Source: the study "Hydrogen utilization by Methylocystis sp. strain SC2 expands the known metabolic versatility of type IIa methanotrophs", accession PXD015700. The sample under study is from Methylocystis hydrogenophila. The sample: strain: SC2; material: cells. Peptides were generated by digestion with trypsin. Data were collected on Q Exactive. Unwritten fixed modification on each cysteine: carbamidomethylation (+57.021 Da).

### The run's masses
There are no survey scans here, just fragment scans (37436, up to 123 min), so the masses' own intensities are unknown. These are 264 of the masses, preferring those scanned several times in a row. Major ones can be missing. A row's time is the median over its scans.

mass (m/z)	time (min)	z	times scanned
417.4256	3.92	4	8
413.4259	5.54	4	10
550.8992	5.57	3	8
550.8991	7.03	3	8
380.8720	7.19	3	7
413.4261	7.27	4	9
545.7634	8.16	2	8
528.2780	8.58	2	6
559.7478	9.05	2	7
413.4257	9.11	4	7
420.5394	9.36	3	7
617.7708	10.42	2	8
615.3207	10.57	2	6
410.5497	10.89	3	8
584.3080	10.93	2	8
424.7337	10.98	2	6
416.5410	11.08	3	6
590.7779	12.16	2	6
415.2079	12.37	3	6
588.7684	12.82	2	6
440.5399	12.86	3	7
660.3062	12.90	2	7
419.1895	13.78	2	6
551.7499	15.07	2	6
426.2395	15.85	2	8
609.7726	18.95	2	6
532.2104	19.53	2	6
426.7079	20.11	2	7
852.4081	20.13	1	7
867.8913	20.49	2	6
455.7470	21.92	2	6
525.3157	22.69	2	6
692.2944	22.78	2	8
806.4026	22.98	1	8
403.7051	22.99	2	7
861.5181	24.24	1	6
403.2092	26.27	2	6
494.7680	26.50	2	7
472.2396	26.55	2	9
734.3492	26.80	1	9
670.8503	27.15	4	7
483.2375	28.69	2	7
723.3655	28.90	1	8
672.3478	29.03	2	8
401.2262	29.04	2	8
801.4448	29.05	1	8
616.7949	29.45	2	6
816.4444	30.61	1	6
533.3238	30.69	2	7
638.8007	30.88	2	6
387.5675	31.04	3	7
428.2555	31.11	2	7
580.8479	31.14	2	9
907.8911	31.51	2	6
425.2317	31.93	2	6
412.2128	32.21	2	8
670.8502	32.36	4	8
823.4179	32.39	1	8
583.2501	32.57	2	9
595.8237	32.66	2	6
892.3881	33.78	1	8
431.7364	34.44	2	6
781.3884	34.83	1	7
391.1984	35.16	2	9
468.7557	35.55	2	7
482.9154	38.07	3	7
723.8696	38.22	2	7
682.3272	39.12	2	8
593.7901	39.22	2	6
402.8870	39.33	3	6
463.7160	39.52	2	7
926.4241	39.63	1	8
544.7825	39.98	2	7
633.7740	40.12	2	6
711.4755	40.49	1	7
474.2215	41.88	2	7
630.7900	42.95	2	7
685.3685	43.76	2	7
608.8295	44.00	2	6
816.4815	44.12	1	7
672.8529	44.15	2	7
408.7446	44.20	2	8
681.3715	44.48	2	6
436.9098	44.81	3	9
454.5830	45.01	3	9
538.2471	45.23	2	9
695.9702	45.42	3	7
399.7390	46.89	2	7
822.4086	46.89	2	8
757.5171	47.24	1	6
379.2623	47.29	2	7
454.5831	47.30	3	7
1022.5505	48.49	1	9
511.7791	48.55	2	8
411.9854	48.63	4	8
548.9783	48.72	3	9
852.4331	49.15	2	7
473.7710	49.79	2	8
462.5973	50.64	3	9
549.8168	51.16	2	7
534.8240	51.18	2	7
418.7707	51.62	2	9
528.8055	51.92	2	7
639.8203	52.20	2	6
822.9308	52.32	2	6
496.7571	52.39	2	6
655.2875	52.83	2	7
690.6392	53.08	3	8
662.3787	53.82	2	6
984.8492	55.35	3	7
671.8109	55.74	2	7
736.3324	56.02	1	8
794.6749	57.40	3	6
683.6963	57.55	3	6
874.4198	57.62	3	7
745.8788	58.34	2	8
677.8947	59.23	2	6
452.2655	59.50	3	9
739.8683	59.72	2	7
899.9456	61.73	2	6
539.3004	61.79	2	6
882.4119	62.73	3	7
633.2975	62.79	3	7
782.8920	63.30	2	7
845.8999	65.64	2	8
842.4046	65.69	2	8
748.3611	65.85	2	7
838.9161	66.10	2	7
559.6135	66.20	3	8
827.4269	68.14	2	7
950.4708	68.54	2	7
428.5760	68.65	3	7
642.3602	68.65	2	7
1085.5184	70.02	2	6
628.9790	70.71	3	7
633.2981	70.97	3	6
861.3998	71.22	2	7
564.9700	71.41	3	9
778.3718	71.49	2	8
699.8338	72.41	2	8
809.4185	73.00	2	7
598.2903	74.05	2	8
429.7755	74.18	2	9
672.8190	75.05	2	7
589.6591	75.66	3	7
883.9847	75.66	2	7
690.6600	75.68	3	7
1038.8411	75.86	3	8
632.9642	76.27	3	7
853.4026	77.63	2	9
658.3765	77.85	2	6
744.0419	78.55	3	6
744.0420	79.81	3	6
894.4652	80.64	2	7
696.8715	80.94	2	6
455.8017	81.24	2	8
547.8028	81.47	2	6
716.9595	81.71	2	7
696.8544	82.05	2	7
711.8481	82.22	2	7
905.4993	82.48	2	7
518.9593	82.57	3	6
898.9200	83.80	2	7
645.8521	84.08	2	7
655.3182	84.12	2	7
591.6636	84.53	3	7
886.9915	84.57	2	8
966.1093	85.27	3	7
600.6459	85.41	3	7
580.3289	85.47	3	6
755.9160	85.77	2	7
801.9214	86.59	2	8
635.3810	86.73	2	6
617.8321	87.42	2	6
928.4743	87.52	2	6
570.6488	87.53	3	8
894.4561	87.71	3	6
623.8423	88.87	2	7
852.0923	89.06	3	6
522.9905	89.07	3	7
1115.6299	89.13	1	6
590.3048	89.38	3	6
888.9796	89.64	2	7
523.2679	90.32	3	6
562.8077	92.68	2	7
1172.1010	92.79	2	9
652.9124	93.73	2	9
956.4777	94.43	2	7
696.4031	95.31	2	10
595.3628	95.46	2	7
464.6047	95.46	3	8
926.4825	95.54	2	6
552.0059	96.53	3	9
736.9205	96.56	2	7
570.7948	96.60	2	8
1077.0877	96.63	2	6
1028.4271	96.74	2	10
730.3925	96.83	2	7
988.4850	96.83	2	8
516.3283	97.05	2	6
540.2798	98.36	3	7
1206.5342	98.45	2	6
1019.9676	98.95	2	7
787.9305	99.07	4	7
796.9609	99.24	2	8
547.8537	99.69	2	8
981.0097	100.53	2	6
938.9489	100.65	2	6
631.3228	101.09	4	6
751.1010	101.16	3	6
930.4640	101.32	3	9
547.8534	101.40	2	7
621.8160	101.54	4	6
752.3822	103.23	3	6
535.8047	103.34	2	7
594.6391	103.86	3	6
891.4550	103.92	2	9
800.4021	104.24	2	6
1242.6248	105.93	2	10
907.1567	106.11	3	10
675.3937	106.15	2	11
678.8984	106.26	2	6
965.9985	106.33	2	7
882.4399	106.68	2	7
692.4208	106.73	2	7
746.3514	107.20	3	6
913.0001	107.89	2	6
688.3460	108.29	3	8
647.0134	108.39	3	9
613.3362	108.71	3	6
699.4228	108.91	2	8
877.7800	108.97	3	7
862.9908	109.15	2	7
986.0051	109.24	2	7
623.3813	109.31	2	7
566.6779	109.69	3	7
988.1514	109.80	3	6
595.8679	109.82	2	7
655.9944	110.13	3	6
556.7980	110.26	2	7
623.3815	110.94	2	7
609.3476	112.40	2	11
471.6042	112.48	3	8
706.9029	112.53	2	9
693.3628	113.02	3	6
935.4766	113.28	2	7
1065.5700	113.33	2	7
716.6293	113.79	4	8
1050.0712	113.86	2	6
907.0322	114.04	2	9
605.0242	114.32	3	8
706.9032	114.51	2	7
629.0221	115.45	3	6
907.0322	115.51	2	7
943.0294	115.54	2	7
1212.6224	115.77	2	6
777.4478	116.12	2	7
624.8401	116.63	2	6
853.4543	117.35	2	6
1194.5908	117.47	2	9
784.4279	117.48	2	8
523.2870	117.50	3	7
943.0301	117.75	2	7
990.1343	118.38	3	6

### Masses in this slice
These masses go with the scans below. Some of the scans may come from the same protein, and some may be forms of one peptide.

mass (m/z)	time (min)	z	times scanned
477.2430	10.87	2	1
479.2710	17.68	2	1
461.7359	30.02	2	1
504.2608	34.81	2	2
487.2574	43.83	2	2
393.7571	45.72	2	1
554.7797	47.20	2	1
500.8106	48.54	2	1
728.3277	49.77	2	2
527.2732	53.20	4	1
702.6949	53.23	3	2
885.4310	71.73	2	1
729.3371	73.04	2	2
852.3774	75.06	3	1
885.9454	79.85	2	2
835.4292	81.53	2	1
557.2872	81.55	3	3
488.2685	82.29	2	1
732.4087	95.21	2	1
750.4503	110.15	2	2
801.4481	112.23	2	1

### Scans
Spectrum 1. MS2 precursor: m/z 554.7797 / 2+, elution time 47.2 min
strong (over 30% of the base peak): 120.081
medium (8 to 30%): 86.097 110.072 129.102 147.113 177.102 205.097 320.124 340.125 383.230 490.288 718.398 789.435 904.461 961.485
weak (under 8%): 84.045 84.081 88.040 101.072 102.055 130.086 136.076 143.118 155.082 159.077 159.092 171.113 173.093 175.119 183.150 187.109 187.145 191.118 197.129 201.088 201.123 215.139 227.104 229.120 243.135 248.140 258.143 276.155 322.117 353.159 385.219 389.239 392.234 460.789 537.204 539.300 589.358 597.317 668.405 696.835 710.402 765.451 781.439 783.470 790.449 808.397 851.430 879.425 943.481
Top candidate: FGDAEVTLEK
Conf.: almost certain
Fragment matches:
147.113 y1
276.155 y2
389.239 y3
490.288 y4
589.358 y5
718.398 y6
789.435 y7
904.461 y8
961.485 y9
205.097 b2
320.124 b3
129.102 y1-H2O
130.086 y1-NH3
258.143 y2-H2O
943.481 y9-H2O
177.102 a2
173.093 internal AE-CO
187.145 internal TL-CO
197.129 internal TL-H2O
201.088 internal AE
201.123 internal VT
215.139 internal TL
229.120 internal EV
243.135 internal LE
84.045 imm(E-H2O)
84.081 imm(K-NH3)
86.097 imm(L/I)
88.040 imm(D)
102.055 imm(E)
120.081 imm(F)

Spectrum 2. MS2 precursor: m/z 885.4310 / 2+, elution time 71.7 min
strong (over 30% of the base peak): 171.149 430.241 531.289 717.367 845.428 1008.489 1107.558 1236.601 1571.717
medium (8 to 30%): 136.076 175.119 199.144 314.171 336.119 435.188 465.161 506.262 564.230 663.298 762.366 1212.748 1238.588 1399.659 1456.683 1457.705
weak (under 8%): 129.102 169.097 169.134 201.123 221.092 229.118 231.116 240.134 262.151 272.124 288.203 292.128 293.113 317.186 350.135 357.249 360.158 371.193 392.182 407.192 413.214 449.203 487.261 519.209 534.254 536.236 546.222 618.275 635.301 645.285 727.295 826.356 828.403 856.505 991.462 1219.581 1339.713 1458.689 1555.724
Top candidate: VVDGYEVYQWTPASR
Conf.: almost certain
Fragment matches:
175.119 y1
262.151 y2
430.241 y4
531.289 y5
717.367 y6
845.428 y7
1008.489 y8
1107.558 y9
1236.601 y10
1399.659 y11
1456.683 y12
1571.717 y13
199.144 b2
314.171 b3
371.193 b4
534.254 b5
663.298 b6
762.366 b7
413.214 y4-NH3
828.403 y7-NH3
991.462 y8-NH3
1219.581 y10-NH3
645.285 b6-H2O
171.149 a2
506.262 a5
635.301 a6
169.097 internal PA
201.123 internal EV-CO
221.092 internal GY
229.118 internal EV
272.124 internal VDG
292.128 internal YQ
293.113 internal YE
336.119 internal DGY
350.135 internal GYE
392.182 internal YEV
435.188 internal VDGY
449.203 internal GYEV
465.161 internal DGYE
136.076 imm(Y)

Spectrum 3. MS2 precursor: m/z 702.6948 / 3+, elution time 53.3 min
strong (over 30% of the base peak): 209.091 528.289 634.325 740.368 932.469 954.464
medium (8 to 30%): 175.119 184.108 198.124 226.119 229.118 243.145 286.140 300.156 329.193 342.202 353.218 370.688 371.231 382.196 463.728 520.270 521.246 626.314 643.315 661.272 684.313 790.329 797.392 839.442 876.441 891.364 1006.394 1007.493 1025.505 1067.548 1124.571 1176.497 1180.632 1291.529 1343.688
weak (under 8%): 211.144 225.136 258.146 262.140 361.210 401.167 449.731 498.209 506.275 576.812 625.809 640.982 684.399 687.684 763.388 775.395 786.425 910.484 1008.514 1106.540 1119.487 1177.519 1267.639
Top candidate: NKPNATHYLIDVPDAQPGR
Conf.: almost certain
Fragment matches:
175.119 y1
329.193 y3
528.289 y5
643.315 y6
740.368 y7
370.688 y7++
839.442 y8
954.464 y9
1067.548 y10
1180.632 y11
1343.688 y12
932.469 y17++
243.145 b2
763.388 b7
382.196 b7++
463.728 b8++
520.270 b9++
576.812 b10++
1267.639 b11
634.325 b11++
225.136 b2-H2O
226.119 b2-NH3
625.809 b11-NH3++
229.118 internal ID
342.202 internal LID
521.246 internal PNATH
684.313 internal PNATHY

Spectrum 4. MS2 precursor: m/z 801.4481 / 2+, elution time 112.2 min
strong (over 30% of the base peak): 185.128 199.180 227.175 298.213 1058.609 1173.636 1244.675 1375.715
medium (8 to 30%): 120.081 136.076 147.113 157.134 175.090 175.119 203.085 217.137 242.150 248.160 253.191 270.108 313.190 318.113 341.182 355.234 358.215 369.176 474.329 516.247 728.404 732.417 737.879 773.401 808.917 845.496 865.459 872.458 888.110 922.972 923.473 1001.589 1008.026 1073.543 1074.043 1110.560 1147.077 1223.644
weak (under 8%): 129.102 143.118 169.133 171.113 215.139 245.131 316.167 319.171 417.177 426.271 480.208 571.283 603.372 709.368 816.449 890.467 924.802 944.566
Top candidate: LIMADGGVIEELLTK
Conf.: highly likely
Fragment matches:
147.113 y1
248.160 y2
474.329 y4
603.372 y5
732.417 y6
845.496 y7
944.566 y8
1001.589 y9
1058.609 y10
1173.636 y11
1244.675 y12
1375.715 y13
227.175 b2
358.215 b3
129.102 y1-H2O
1110.560 b11-H2O
1223.644 b12-H2O
199.180 a2
175.090 internal MA-CO
203.085 internal MA
215.139 internal LT
217.137 internal IM-CO
245.131 internal IM
316.167 internal IMA
318.113 internal MAD

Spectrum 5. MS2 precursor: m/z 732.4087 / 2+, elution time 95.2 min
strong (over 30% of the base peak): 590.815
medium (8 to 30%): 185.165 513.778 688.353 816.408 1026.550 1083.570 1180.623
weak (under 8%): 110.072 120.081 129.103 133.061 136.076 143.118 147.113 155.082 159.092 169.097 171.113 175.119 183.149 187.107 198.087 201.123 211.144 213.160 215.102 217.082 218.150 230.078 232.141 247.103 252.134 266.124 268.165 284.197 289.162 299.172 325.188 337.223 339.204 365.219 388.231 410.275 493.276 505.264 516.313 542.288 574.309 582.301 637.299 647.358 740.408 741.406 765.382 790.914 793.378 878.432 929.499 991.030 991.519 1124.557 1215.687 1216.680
Top candidate: LGLPGPLQNWVNR
Conf.: almost certain
Fragment matches:
175.119 y1
289.162 y2
388.231 y3
574.309 y4
688.353 y5
816.408 y6
929.499 y7
1026.550 y8
513.778 y8++
1083.570 y9
542.288 y9++
1180.623 y10
590.815 y10++
647.358 y11++
171.113 b2
284.197 b3
505.264 y8-NH3++
582.301 y10-NH3++
143.118 a2
155.082 internal PG
183.149 internal LP-CO
211.144 internal LP
252.134 internal PGP
268.165 internal GLP
325.188 internal GLPG
339.204 internal PLQ
365.219 internal LPGP
493.276 internal PGPLQ
159.092 imm(W)

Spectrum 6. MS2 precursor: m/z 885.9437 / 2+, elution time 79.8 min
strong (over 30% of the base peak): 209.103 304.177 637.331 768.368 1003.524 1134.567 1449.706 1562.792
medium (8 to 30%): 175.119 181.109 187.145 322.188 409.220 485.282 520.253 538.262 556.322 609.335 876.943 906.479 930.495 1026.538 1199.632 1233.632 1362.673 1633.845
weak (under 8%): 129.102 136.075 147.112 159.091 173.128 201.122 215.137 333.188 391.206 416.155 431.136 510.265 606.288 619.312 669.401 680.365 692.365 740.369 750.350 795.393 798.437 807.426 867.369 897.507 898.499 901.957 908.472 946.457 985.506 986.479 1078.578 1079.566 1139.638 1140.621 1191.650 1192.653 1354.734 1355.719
Top candidate: HALSEVMPGTMSLLER
Conf.: almost certain
Fragment matches:
175.119 y1
906.479 y8
1003.524 y9
1134.567 y10
1233.632 y11
1362.673 y12
1449.706 y13
1562.792 y14
209.103 b2
322.188 b3
409.220 b4
538.262 b5
637.331 b6
768.368 b7
985.506 y9-H2O
304.177 b3-H2O
391.206 b4-H2O
520.253 b5-H2O
181.109 a2
510.265 a5
609.335 a6
876.943 prec-H2O++
173.128 internal LS-CO
201.122 internal LS

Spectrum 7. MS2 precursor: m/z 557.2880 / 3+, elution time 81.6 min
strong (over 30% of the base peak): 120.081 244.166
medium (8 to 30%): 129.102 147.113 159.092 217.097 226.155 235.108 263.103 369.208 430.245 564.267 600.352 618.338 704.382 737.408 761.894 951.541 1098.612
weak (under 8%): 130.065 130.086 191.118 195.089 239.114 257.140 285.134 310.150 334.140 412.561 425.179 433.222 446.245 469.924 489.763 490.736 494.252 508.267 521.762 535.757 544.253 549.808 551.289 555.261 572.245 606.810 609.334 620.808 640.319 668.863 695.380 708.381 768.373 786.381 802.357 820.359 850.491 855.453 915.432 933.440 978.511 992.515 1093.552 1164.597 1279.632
Top candidate: FDATHFTLHGLWPK
Conf.: almost certain
Fragment matches:
147.113 y1
244.166 y2
430.245 y3
600.352 y5
737.408 y6
369.208 y6++
850.491 y7
951.541 y8
1098.612 y9
549.808 y9++
618.338 y10++
668.863 y11++
446.245 y11+++
704.382 y12++
469.924 y12+++
761.894 y13++
508.267 y13+++
263.103 b2
334.140 b3
572.245 b5
820.359 b7
933.440 b8
535.757 b9++
564.267 b10++
620.808 b11++
129.102 y1-H2O
130.086 y1-NH3
226.155 y2-H2O
609.334 y10-H2O++
695.380 y12-H2O++
802.357 b7-H2O
915.432 b8-H2O
555.261 b10-H2O++
235.108 a2
544.253 a5
551.289 prec-H2O+++
195.089 internal HG
239.114 internal TH
257.140 internal HF-CO
285.134 internal HF
310.150 internal ATH
425.179 internal DATH
494.252 internal HGLW
120.081 imm(F)
159.092 imm(W)

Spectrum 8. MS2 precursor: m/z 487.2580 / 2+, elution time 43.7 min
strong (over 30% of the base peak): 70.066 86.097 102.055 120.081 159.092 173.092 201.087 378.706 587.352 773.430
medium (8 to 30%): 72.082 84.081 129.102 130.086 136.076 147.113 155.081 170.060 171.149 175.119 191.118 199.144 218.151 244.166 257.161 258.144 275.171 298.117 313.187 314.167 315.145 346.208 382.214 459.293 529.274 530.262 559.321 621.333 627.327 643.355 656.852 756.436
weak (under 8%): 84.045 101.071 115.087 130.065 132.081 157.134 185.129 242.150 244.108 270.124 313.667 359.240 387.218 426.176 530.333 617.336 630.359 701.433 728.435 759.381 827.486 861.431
Top candidate: AEWGALAQK
Conf.: almost certain
Fragment matches:
147.113 y1
275.171 y2
346.208 y3
459.293 y4
530.333 y5
587.352 y6
773.430 y7
387.218 y7++
201.087 b2
129.102 y1-H2O
130.086 y1-NH3
257.161 y2-H2O
258.144 y2-NH3
378.706 y7-NH3++
426.176 b4-H2O
173.092 a2
157.134 internal AL-CO
185.129 internal AL
242.150 internal GAL
244.108 internal WG
313.187 internal LAQ
315.145 internal WGA
84.045 imm(E-H2O)
84.081 imm(K-NH3)
86.097 imm(L/I)
101.071 imm(Q)
102.055 imm(E)
159.092 imm(W)

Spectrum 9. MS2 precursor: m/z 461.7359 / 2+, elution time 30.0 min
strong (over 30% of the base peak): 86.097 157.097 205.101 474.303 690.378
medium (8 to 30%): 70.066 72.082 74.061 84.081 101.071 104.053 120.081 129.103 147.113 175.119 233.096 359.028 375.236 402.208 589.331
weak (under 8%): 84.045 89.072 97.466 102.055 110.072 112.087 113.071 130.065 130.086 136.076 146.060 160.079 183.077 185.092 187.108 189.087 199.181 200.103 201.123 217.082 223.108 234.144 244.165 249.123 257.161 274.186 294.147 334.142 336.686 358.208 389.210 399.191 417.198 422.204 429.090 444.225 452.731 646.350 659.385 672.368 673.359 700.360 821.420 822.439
Top candidate: TMTDVTVR
Conf.: almost certain
Fragment matches:
175.119 y1
274.186 y2
375.236 y3
474.303 y4
589.331 y5
690.378 y6
821.420 y7
233.096 b2
334.142 b3
257.161 y2-NH3
358.208 y3-NH3
672.368 y6-H2O
673.359 y6-NH3
336.686 y6-H2O++
402.208 y7-H2O++
74.061 a1
205.101 a2
452.731 prec-H2O++
189.087 internal TD-CO
201.123 internal VT
217.082 internal TD
417.198 internal TDVT
72.082 imm(V)
104.053 imm(M)
112.087 imm(R-NH3)

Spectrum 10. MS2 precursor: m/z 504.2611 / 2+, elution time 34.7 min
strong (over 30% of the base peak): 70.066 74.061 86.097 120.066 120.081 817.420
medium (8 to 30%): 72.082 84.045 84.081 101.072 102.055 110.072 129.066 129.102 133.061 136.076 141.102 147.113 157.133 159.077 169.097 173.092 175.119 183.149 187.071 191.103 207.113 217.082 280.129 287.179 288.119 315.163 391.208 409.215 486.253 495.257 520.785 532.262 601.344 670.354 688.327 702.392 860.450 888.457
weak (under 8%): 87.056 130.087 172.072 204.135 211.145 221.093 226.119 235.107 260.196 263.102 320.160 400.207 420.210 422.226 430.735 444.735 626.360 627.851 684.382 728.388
Top candidate: unassigned

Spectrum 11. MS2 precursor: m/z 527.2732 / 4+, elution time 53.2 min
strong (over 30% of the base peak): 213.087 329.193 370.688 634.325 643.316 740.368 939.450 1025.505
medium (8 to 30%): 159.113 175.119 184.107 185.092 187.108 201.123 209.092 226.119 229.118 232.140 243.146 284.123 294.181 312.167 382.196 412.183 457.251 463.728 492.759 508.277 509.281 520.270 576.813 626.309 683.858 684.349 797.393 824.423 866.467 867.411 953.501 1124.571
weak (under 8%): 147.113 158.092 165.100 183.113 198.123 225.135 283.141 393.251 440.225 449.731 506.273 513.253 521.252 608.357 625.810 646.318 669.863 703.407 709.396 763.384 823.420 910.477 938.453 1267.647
The same neutral mass as scan 3, at another charge and at about the same time. Shared peaks include scan 3's b10++, b11, b11++, y1, y3, y6, y7 and y7++.
Top candidate: NKPNATHYLIDVPDAQPGR
Conf.: almost certain
Fragment matches:
175.119 y1
232.140 y2
329.193 y3
165.100 y3++
457.251 y4
643.316 y6
740.368 y7
370.688 y7++
243.146 b2
763.384 b7
382.196 b7++
463.728 b8++
520.270 b9++
576.813 b10++
1267.647 b11
634.325 b11++
683.858 b12++
158.092 y1-NH3
312.167 y3-NH3
440.225 y4-NH3
225.135 b2-H2O
226.119 b2-NH3
625.810 b11-NH3++
185.092 internal PD-CO
201.123 internal ID-CO
213.087 internal PD
229.118 internal ID
283.141 internal PNA
284.123 internal PDA
412.183 internal PDAQ
626.309 b11-NH3++ isotope

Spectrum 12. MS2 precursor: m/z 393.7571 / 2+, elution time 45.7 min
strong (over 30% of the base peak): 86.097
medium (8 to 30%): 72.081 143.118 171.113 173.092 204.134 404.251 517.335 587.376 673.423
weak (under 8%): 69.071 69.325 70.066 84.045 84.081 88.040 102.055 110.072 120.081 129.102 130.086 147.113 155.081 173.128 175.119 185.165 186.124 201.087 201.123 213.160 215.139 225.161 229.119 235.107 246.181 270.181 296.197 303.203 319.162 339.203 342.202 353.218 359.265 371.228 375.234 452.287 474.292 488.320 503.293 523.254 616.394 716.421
Top candidate: IGVITVGK
Conf.: almost certain
Fragment matches:
147.113 y1
204.134 y2
303.203 y3
404.251 y4
517.335 y5
673.423 y7
171.113 b2
270.181 b3
129.102 y1-H2O
130.086 y1-NH3
186.124 y2-H2O
143.118 a2
173.128 internal TV-CO
185.165 internal VI-CO
201.123 internal TV
213.160 internal VI
215.139 internal IT
371.228 internal GVIT
72.081 imm(V)
84.081 imm(K-NH3)
86.097 imm(L/I)

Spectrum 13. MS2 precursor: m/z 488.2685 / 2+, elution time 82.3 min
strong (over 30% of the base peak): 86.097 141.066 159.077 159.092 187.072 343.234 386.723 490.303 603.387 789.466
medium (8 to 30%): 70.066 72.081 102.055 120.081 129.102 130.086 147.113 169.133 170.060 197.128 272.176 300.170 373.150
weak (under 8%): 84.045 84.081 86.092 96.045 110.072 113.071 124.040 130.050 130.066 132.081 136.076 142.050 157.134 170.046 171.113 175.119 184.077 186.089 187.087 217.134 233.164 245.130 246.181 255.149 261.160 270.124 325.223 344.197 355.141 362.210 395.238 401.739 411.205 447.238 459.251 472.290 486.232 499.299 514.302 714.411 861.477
Top candidate: GEWLFPVK
Conf.: almost certain
Fragment matches:
147.113 y1
246.181 y2
343.234 y3
490.303 y4
603.387 y5
789.466 y6
395.238 y6++
187.072 b2
373.150 b3
486.232 b4
129.102 y1-H2O
130.086 y1-NH3
325.223 y3-H2O
472.290 y4-H2O
386.723 y6-NH3++
355.141 b3-H2O
159.077 a2
169.133 internal PV-CO
197.128 internal PV
217.134 internal FP-CO
233.164 internal LF-CO
245.130 internal FP
261.160 internal LF
272.176 internal WL-CO
300.170 internal WL
344.197 internal FPV
447.238 internal WLF
70.066 imm(P)
72.081 imm(V)
84.045 imm(E-H2O)
84.081 imm(K-NH3)
86.097 imm(L/I)
102.055 imm(E)
120.081 imm(F)
159.092 imm(W)

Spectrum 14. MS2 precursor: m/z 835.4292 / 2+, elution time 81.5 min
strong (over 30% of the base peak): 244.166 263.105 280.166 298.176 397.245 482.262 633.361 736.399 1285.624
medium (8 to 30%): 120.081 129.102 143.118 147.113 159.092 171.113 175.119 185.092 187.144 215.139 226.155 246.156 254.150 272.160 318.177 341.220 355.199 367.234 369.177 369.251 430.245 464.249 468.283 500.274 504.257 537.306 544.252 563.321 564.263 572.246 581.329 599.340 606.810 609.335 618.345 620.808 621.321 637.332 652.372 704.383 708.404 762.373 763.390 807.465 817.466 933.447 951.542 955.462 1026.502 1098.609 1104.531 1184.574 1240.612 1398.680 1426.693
The same neutral mass as scan 7, in a different charge state and at about the same time. Recurring here: scan 7's b11++, y1, y2, y3, y8, y9, y10++ and y12++.
Top candidate: FDATHFTLHGLWPK
Conf.: almost certain
Fragment matches:
147.113 y1
244.166 y2
430.245 y3
951.542 y8
1098.609 y9
618.345 y10++
704.383 y12++
263.105 b2
572.246 b5
933.447 b8
564.263 b10++
1240.612 b11
620.808 b11++
1426.693 b12
762.373 b13++
129.102 y1-H2O
226.155 y2-H2O
609.335 y10-H2O++
544.252 a5
120.081 imm(F)
159.092 imm(W)

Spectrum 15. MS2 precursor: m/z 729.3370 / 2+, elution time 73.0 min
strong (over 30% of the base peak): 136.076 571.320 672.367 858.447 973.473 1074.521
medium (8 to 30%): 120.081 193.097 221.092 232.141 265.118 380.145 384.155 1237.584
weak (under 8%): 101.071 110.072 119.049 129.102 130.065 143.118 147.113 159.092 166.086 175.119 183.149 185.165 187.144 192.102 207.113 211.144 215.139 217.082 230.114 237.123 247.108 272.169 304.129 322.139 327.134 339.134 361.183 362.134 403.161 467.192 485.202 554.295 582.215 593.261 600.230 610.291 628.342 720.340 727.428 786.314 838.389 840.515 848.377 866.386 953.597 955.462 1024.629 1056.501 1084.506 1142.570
Top candidate: GYYTDWTPLEGR
Conf.: almost certain
Fragment matches:
175.119 y1
232.141 y2
361.183 y3
571.320 y5
672.367 y6
858.447 y7
973.473 y8
1074.521 y9
1237.584 y10
221.092 b2
384.155 b3
485.202 b4
600.230 b5
786.314 b6
554.295 y5-NH3
955.462 y8-H2O
1056.501 y9-H2O
610.291 y10-H2O++
467.192 b4-H2O
582.215 b5-H2O
193.097 a2
720.340 prec-H2O++
183.149 internal PL-CO
211.144 internal PL
217.082 internal TD
237.123 internal YT-CO
247.108 internal YT-H2O
265.118 internal YT
327.134 internal YY
362.134 internal YTD-H2O
380.145 internal YTD
403.161 internal TDW
136.076 imm(Y)
159.092 imm(W)

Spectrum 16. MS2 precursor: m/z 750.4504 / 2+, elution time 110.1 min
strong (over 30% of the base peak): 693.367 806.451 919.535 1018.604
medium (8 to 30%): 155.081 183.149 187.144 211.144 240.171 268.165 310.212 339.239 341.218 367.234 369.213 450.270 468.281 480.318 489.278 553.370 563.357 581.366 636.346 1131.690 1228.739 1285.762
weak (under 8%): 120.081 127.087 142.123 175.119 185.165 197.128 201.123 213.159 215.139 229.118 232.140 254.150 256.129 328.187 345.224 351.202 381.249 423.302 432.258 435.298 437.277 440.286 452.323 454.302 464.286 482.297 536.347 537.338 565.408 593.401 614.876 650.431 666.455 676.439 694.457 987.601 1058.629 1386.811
Top candidate: ITGPIVLIGFGSIGR
Conf.: almost certain
Fragment matches:
175.119 y1
232.140 y2
345.224 y3
432.258 y4
489.278 y5
636.346 y6
693.367 y7
806.451 y8
919.535 y9
1018.604 y10
1131.690 y11
1228.739 y12
614.876 y12++
1285.762 y13
1386.811 y14
215.139 b2
369.213 b4
482.297 b5
581.366 b6
197.128 b2-H2O
254.150 b3-H2O
351.202 b4-H2O
464.286 b5-H2O
563.357 b6-H2O
676.439 b7-H2O
187.144 a2
341.218 a4
454.302 a5
553.370 a6
127.087 internal GP-CO
155.081 internal GP
183.149 internal PI-CO
185.165 internal IV-CO
201.123 internal SI
211.144 internal PI
213.159 internal IV
256.129 internal TGP
268.165 internal GPI
310.212 internal PIV
367.234 internal GPIV
593.401 internal PIVLIG
120.081 imm(F)

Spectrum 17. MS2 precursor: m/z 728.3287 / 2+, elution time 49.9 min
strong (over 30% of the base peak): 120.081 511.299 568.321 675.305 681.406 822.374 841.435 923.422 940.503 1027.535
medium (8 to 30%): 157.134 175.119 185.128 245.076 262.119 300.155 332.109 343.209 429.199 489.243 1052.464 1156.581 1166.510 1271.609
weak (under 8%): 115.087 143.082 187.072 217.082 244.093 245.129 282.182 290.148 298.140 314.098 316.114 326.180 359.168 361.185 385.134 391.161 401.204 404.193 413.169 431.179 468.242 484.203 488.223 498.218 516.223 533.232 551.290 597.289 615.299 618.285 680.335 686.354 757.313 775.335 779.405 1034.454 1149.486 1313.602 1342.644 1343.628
Top candidate: unassigned

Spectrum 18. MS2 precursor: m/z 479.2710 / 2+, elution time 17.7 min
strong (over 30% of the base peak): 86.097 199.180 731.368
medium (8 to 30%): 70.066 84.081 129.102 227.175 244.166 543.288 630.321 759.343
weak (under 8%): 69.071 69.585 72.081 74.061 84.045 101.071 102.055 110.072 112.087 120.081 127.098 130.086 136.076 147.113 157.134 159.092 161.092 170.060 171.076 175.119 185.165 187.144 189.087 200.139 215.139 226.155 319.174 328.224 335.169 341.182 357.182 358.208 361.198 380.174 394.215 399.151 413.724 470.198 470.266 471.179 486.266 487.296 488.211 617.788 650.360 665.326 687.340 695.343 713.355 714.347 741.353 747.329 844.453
Top candidate: IITSGGANPK
Conf.: almost certain
Fragment matches:
147.113 y1
244.166 y2
358.208 y3
486.266 y5
543.288 y6
630.321 y7
731.368 y8
844.453 y9
227.175 b2
328.224 b3
129.102 y1-H2O
130.086 y1-NH3
226.155 y2-H2O
341.182 y3-NH3
713.355 y8-H2O
714.347 y8-NH3
357.182 y8-H2O++
413.724 y9-H2O++
199.180 a2
470.266 prec-H2O++
161.092 internal TS-CO
171.076 internal TS-H2O
187.144 internal IT-CO
189.087 internal TS
215.139 internal IT
70.066 imm(P)
74.061 imm(T)
84.081 imm(K-NH3)
86.097 imm(L/I)

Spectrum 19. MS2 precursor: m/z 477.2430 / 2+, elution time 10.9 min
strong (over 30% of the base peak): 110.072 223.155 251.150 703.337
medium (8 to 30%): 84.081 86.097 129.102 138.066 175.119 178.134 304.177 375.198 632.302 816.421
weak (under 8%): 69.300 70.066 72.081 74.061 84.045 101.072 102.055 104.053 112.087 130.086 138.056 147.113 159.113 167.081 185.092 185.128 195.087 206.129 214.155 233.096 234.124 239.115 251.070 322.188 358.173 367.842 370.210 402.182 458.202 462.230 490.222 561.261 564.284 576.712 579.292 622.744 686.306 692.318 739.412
Top candidate: HIAAADAER
Conf.: almost certain
Fragment matches:
175.119 y1
375.198 y3
490.222 y4
561.261 y5
632.302 y6
703.337 y7
816.421 y8
251.150 b2
322.188 b3
579.292 b6
358.173 y3-NH3
686.306 y7-NH3
304.177 b3-H2O
223.155 a2
185.128 internal IA
84.045 imm(E-H2O)
86.097 imm(L/I)
102.055 imm(E)
110.072 imm(H)
112.087 imm(R-NH3)

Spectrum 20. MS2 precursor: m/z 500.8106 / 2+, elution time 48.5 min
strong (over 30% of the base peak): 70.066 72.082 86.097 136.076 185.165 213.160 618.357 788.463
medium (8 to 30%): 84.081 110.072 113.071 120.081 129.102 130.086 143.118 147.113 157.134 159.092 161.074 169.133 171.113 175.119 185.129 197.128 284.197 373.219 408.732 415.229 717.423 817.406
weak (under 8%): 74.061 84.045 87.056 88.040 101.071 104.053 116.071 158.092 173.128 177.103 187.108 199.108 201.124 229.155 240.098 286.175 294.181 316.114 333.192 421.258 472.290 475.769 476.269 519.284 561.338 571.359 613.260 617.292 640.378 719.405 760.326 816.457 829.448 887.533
Top candidate: IVAVGTTALR
Conf.: almost certain
Fragment matches:
175.119 y1
561.338 y5
618.357 y6
717.423 y7
788.463 y8
887.533 y9
213.160 b2
284.197 b3
158.092 y1-NH3
185.165 a2
143.118 internal VA-CO
157.134 internal AL-CO
171.113 internal VA
185.129 internal AL
286.175 internal TAL
72.082 imm(V)
74.061 imm(T)
86.097 imm(L/I)

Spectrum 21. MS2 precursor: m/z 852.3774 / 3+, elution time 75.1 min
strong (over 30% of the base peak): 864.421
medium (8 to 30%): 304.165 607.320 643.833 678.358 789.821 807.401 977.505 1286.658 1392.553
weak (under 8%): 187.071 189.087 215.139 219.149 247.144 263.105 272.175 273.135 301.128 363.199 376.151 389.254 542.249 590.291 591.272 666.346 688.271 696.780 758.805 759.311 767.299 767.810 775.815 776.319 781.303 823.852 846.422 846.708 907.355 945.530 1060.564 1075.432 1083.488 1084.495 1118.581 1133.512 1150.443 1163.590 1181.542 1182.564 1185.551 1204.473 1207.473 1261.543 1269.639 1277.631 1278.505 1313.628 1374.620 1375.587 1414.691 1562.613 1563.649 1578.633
Top candidate: STEGYTHMGGEGANWIGEAPFSTR
Conf.: almost certain
Fragment matches:
363.199 y3
607.320 y5
304.165 y5++
678.358 y6
807.401 y7
864.421 y8
977.505 y9
1163.590 y10
1277.631 y11
189.087 b2
776.319 b7
907.355 b8
1150.443 b11
1207.473 b12
1278.505 b13
1392.553 b14
696.780 b14++
1578.633 b15
789.821 b15++
590.291 y5-NH3
688.271 b14-NH3++
781.303 b15-NH3++
846.708 prec-NH3+++
187.071 internal EG
273.135 internal NW-CO
301.128 internal NW

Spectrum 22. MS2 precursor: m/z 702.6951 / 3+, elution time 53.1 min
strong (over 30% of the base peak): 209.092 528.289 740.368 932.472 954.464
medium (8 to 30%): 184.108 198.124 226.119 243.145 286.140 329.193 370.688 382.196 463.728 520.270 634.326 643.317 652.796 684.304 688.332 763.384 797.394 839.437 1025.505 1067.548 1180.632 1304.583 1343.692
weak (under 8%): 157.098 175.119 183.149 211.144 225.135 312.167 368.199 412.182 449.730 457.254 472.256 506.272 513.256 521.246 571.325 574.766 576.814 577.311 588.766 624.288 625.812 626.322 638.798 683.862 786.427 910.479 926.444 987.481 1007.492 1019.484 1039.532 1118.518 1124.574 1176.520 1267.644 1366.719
Same neutral mass as scan 11, at another charge and at about the same time. Shared peaks include scan 11's b11++, b12++, y1, y3, y4, y6, y7 and y7++.
Top candidate: NKPNATHYLIDVPDAQPGR
Conf.: almost certain
Fragment matches:
175.119 y1
329.193 y3
457.254 y4
528.289 y5
643.317 y6
740.368 y7
370.688 y7++
839.437 y8
954.464 y9
1067.548 y10
1180.632 y11
1343.692 y12
932.472 y17++
243.145 b2
626.322 b6
763.384 b7
382.196 b7++
926.444 b8
463.728 b8++
1039.532 b9
520.270 b9++
576.814 b10++
1267.644 b11
634.326 b11++
1366.719 b12
683.862 b12++
312.167 y3-NH3
225.135 b2-H2O
226.119 b2-NH3
625.812 b11-NH3++
412.182 internal PDAQ
521.246 internal PNATH
577.311 b10++ isotope

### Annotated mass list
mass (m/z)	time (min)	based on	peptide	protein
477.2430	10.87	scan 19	HIAAADAER	Indolepyruvate ferredoxin oxidoreductase family protein (A0A3G8M3W8)
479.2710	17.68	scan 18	IITSGGANPK	Indolepyruvate ferredoxin oxidoreductase family protein (A0A3G8M3W8)
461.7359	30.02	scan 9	TMTDVTVR	Indolepyruvate ferredoxin oxidoreductase family protein (A0A3G8M3W8)
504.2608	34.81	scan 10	not assigned	-
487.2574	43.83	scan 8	AEWGALAQK	Homospermidine synthase (A0A3G8MA29)
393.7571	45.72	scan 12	IGVITVGK	Indolepyruvate ferredoxin oxidoreductase family protein (A0A3G8M3W8)
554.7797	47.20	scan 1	FGDAEVTLEK	NAD(P)-binding protein (A0ABX6EIE4)
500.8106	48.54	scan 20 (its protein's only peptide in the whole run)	IVAVGTTALR	queA (rests on one peptide)
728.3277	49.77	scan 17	not assigned	-
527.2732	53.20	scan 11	NKPNATHYLIDVPDAQPGR	Ribonuclease T (A0ABX6EGC8)
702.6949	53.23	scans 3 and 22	NKPNATHYLIDVPDAQPGR	Ribonuclease T (A0ABX6EGC8)
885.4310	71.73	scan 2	VVDGYEVYQWTPASR	Guanylate cyclase (A0A3G8M2D3)
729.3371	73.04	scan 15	GYYTDWTPLEGR	Homospermidine synthase (A0A3G8MA29)
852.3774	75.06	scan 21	STEGYTHMGGEGANWIGEAPFSTR	Indolepyruvate ferredoxin oxidoreductase family protein (A0A3G8M3W8)
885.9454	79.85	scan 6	HALSEVMPGTMSLLER	Ribonuclease T (A0ABX6EGC8)
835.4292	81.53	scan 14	FDATHFTLHGLWPK	Ribonuclease T (A0ABX6EGC8)
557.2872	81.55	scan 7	FDATHFTLHGLWPK	Ribonuclease T (A0ABX6EGC8)
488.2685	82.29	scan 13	GEWLFPVK	Indolepyruvate ferredoxin oxidoreductase family protein (A0A3G8M3W8)
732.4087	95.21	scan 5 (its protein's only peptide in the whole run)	LGLPGPLQNWVNR	LysM peptidoglycan-binding domain-containing protein (A0A3G8M8A2) (rests on one peptide)
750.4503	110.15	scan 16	ITGPIVLIGFGSIGR	Homospermidine synthase (A0A3G8MA29)
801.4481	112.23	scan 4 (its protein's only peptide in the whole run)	LIMADGGVIEELLTK	SRPBCC family protein (A0A3G8M204) (rests on one peptide)

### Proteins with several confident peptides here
- Scans 3, 6, 7, 11, 14 and 22: 3 peptides of Ribonuclease T (F7D13_06295, A0ABX6EGC8, Methylocystis rosea). These scans cover residues 66-84, 155-168 and 201-216 of its 338 residues.
- Scans 8, 15 and 16: 3 peptides of Homospermidine synthase (EHO51_15445, A0A3G8MA29, Methylocystis rosea). These scans cover residues 10-24, 192-200 and 444-455 of its 477 residues.
- Scans 9, 12, 13, 18, 19 and 21: 6 peptides of Indolepyruvate ferredoxin oxidoreductase family protein (EHO51_02045, A0A3G8M3W8, Methylocystis rosea). These scans cover residues 281-298, 383-390, 431-438, 476-499 and 1145-1153 of its 1171 residues.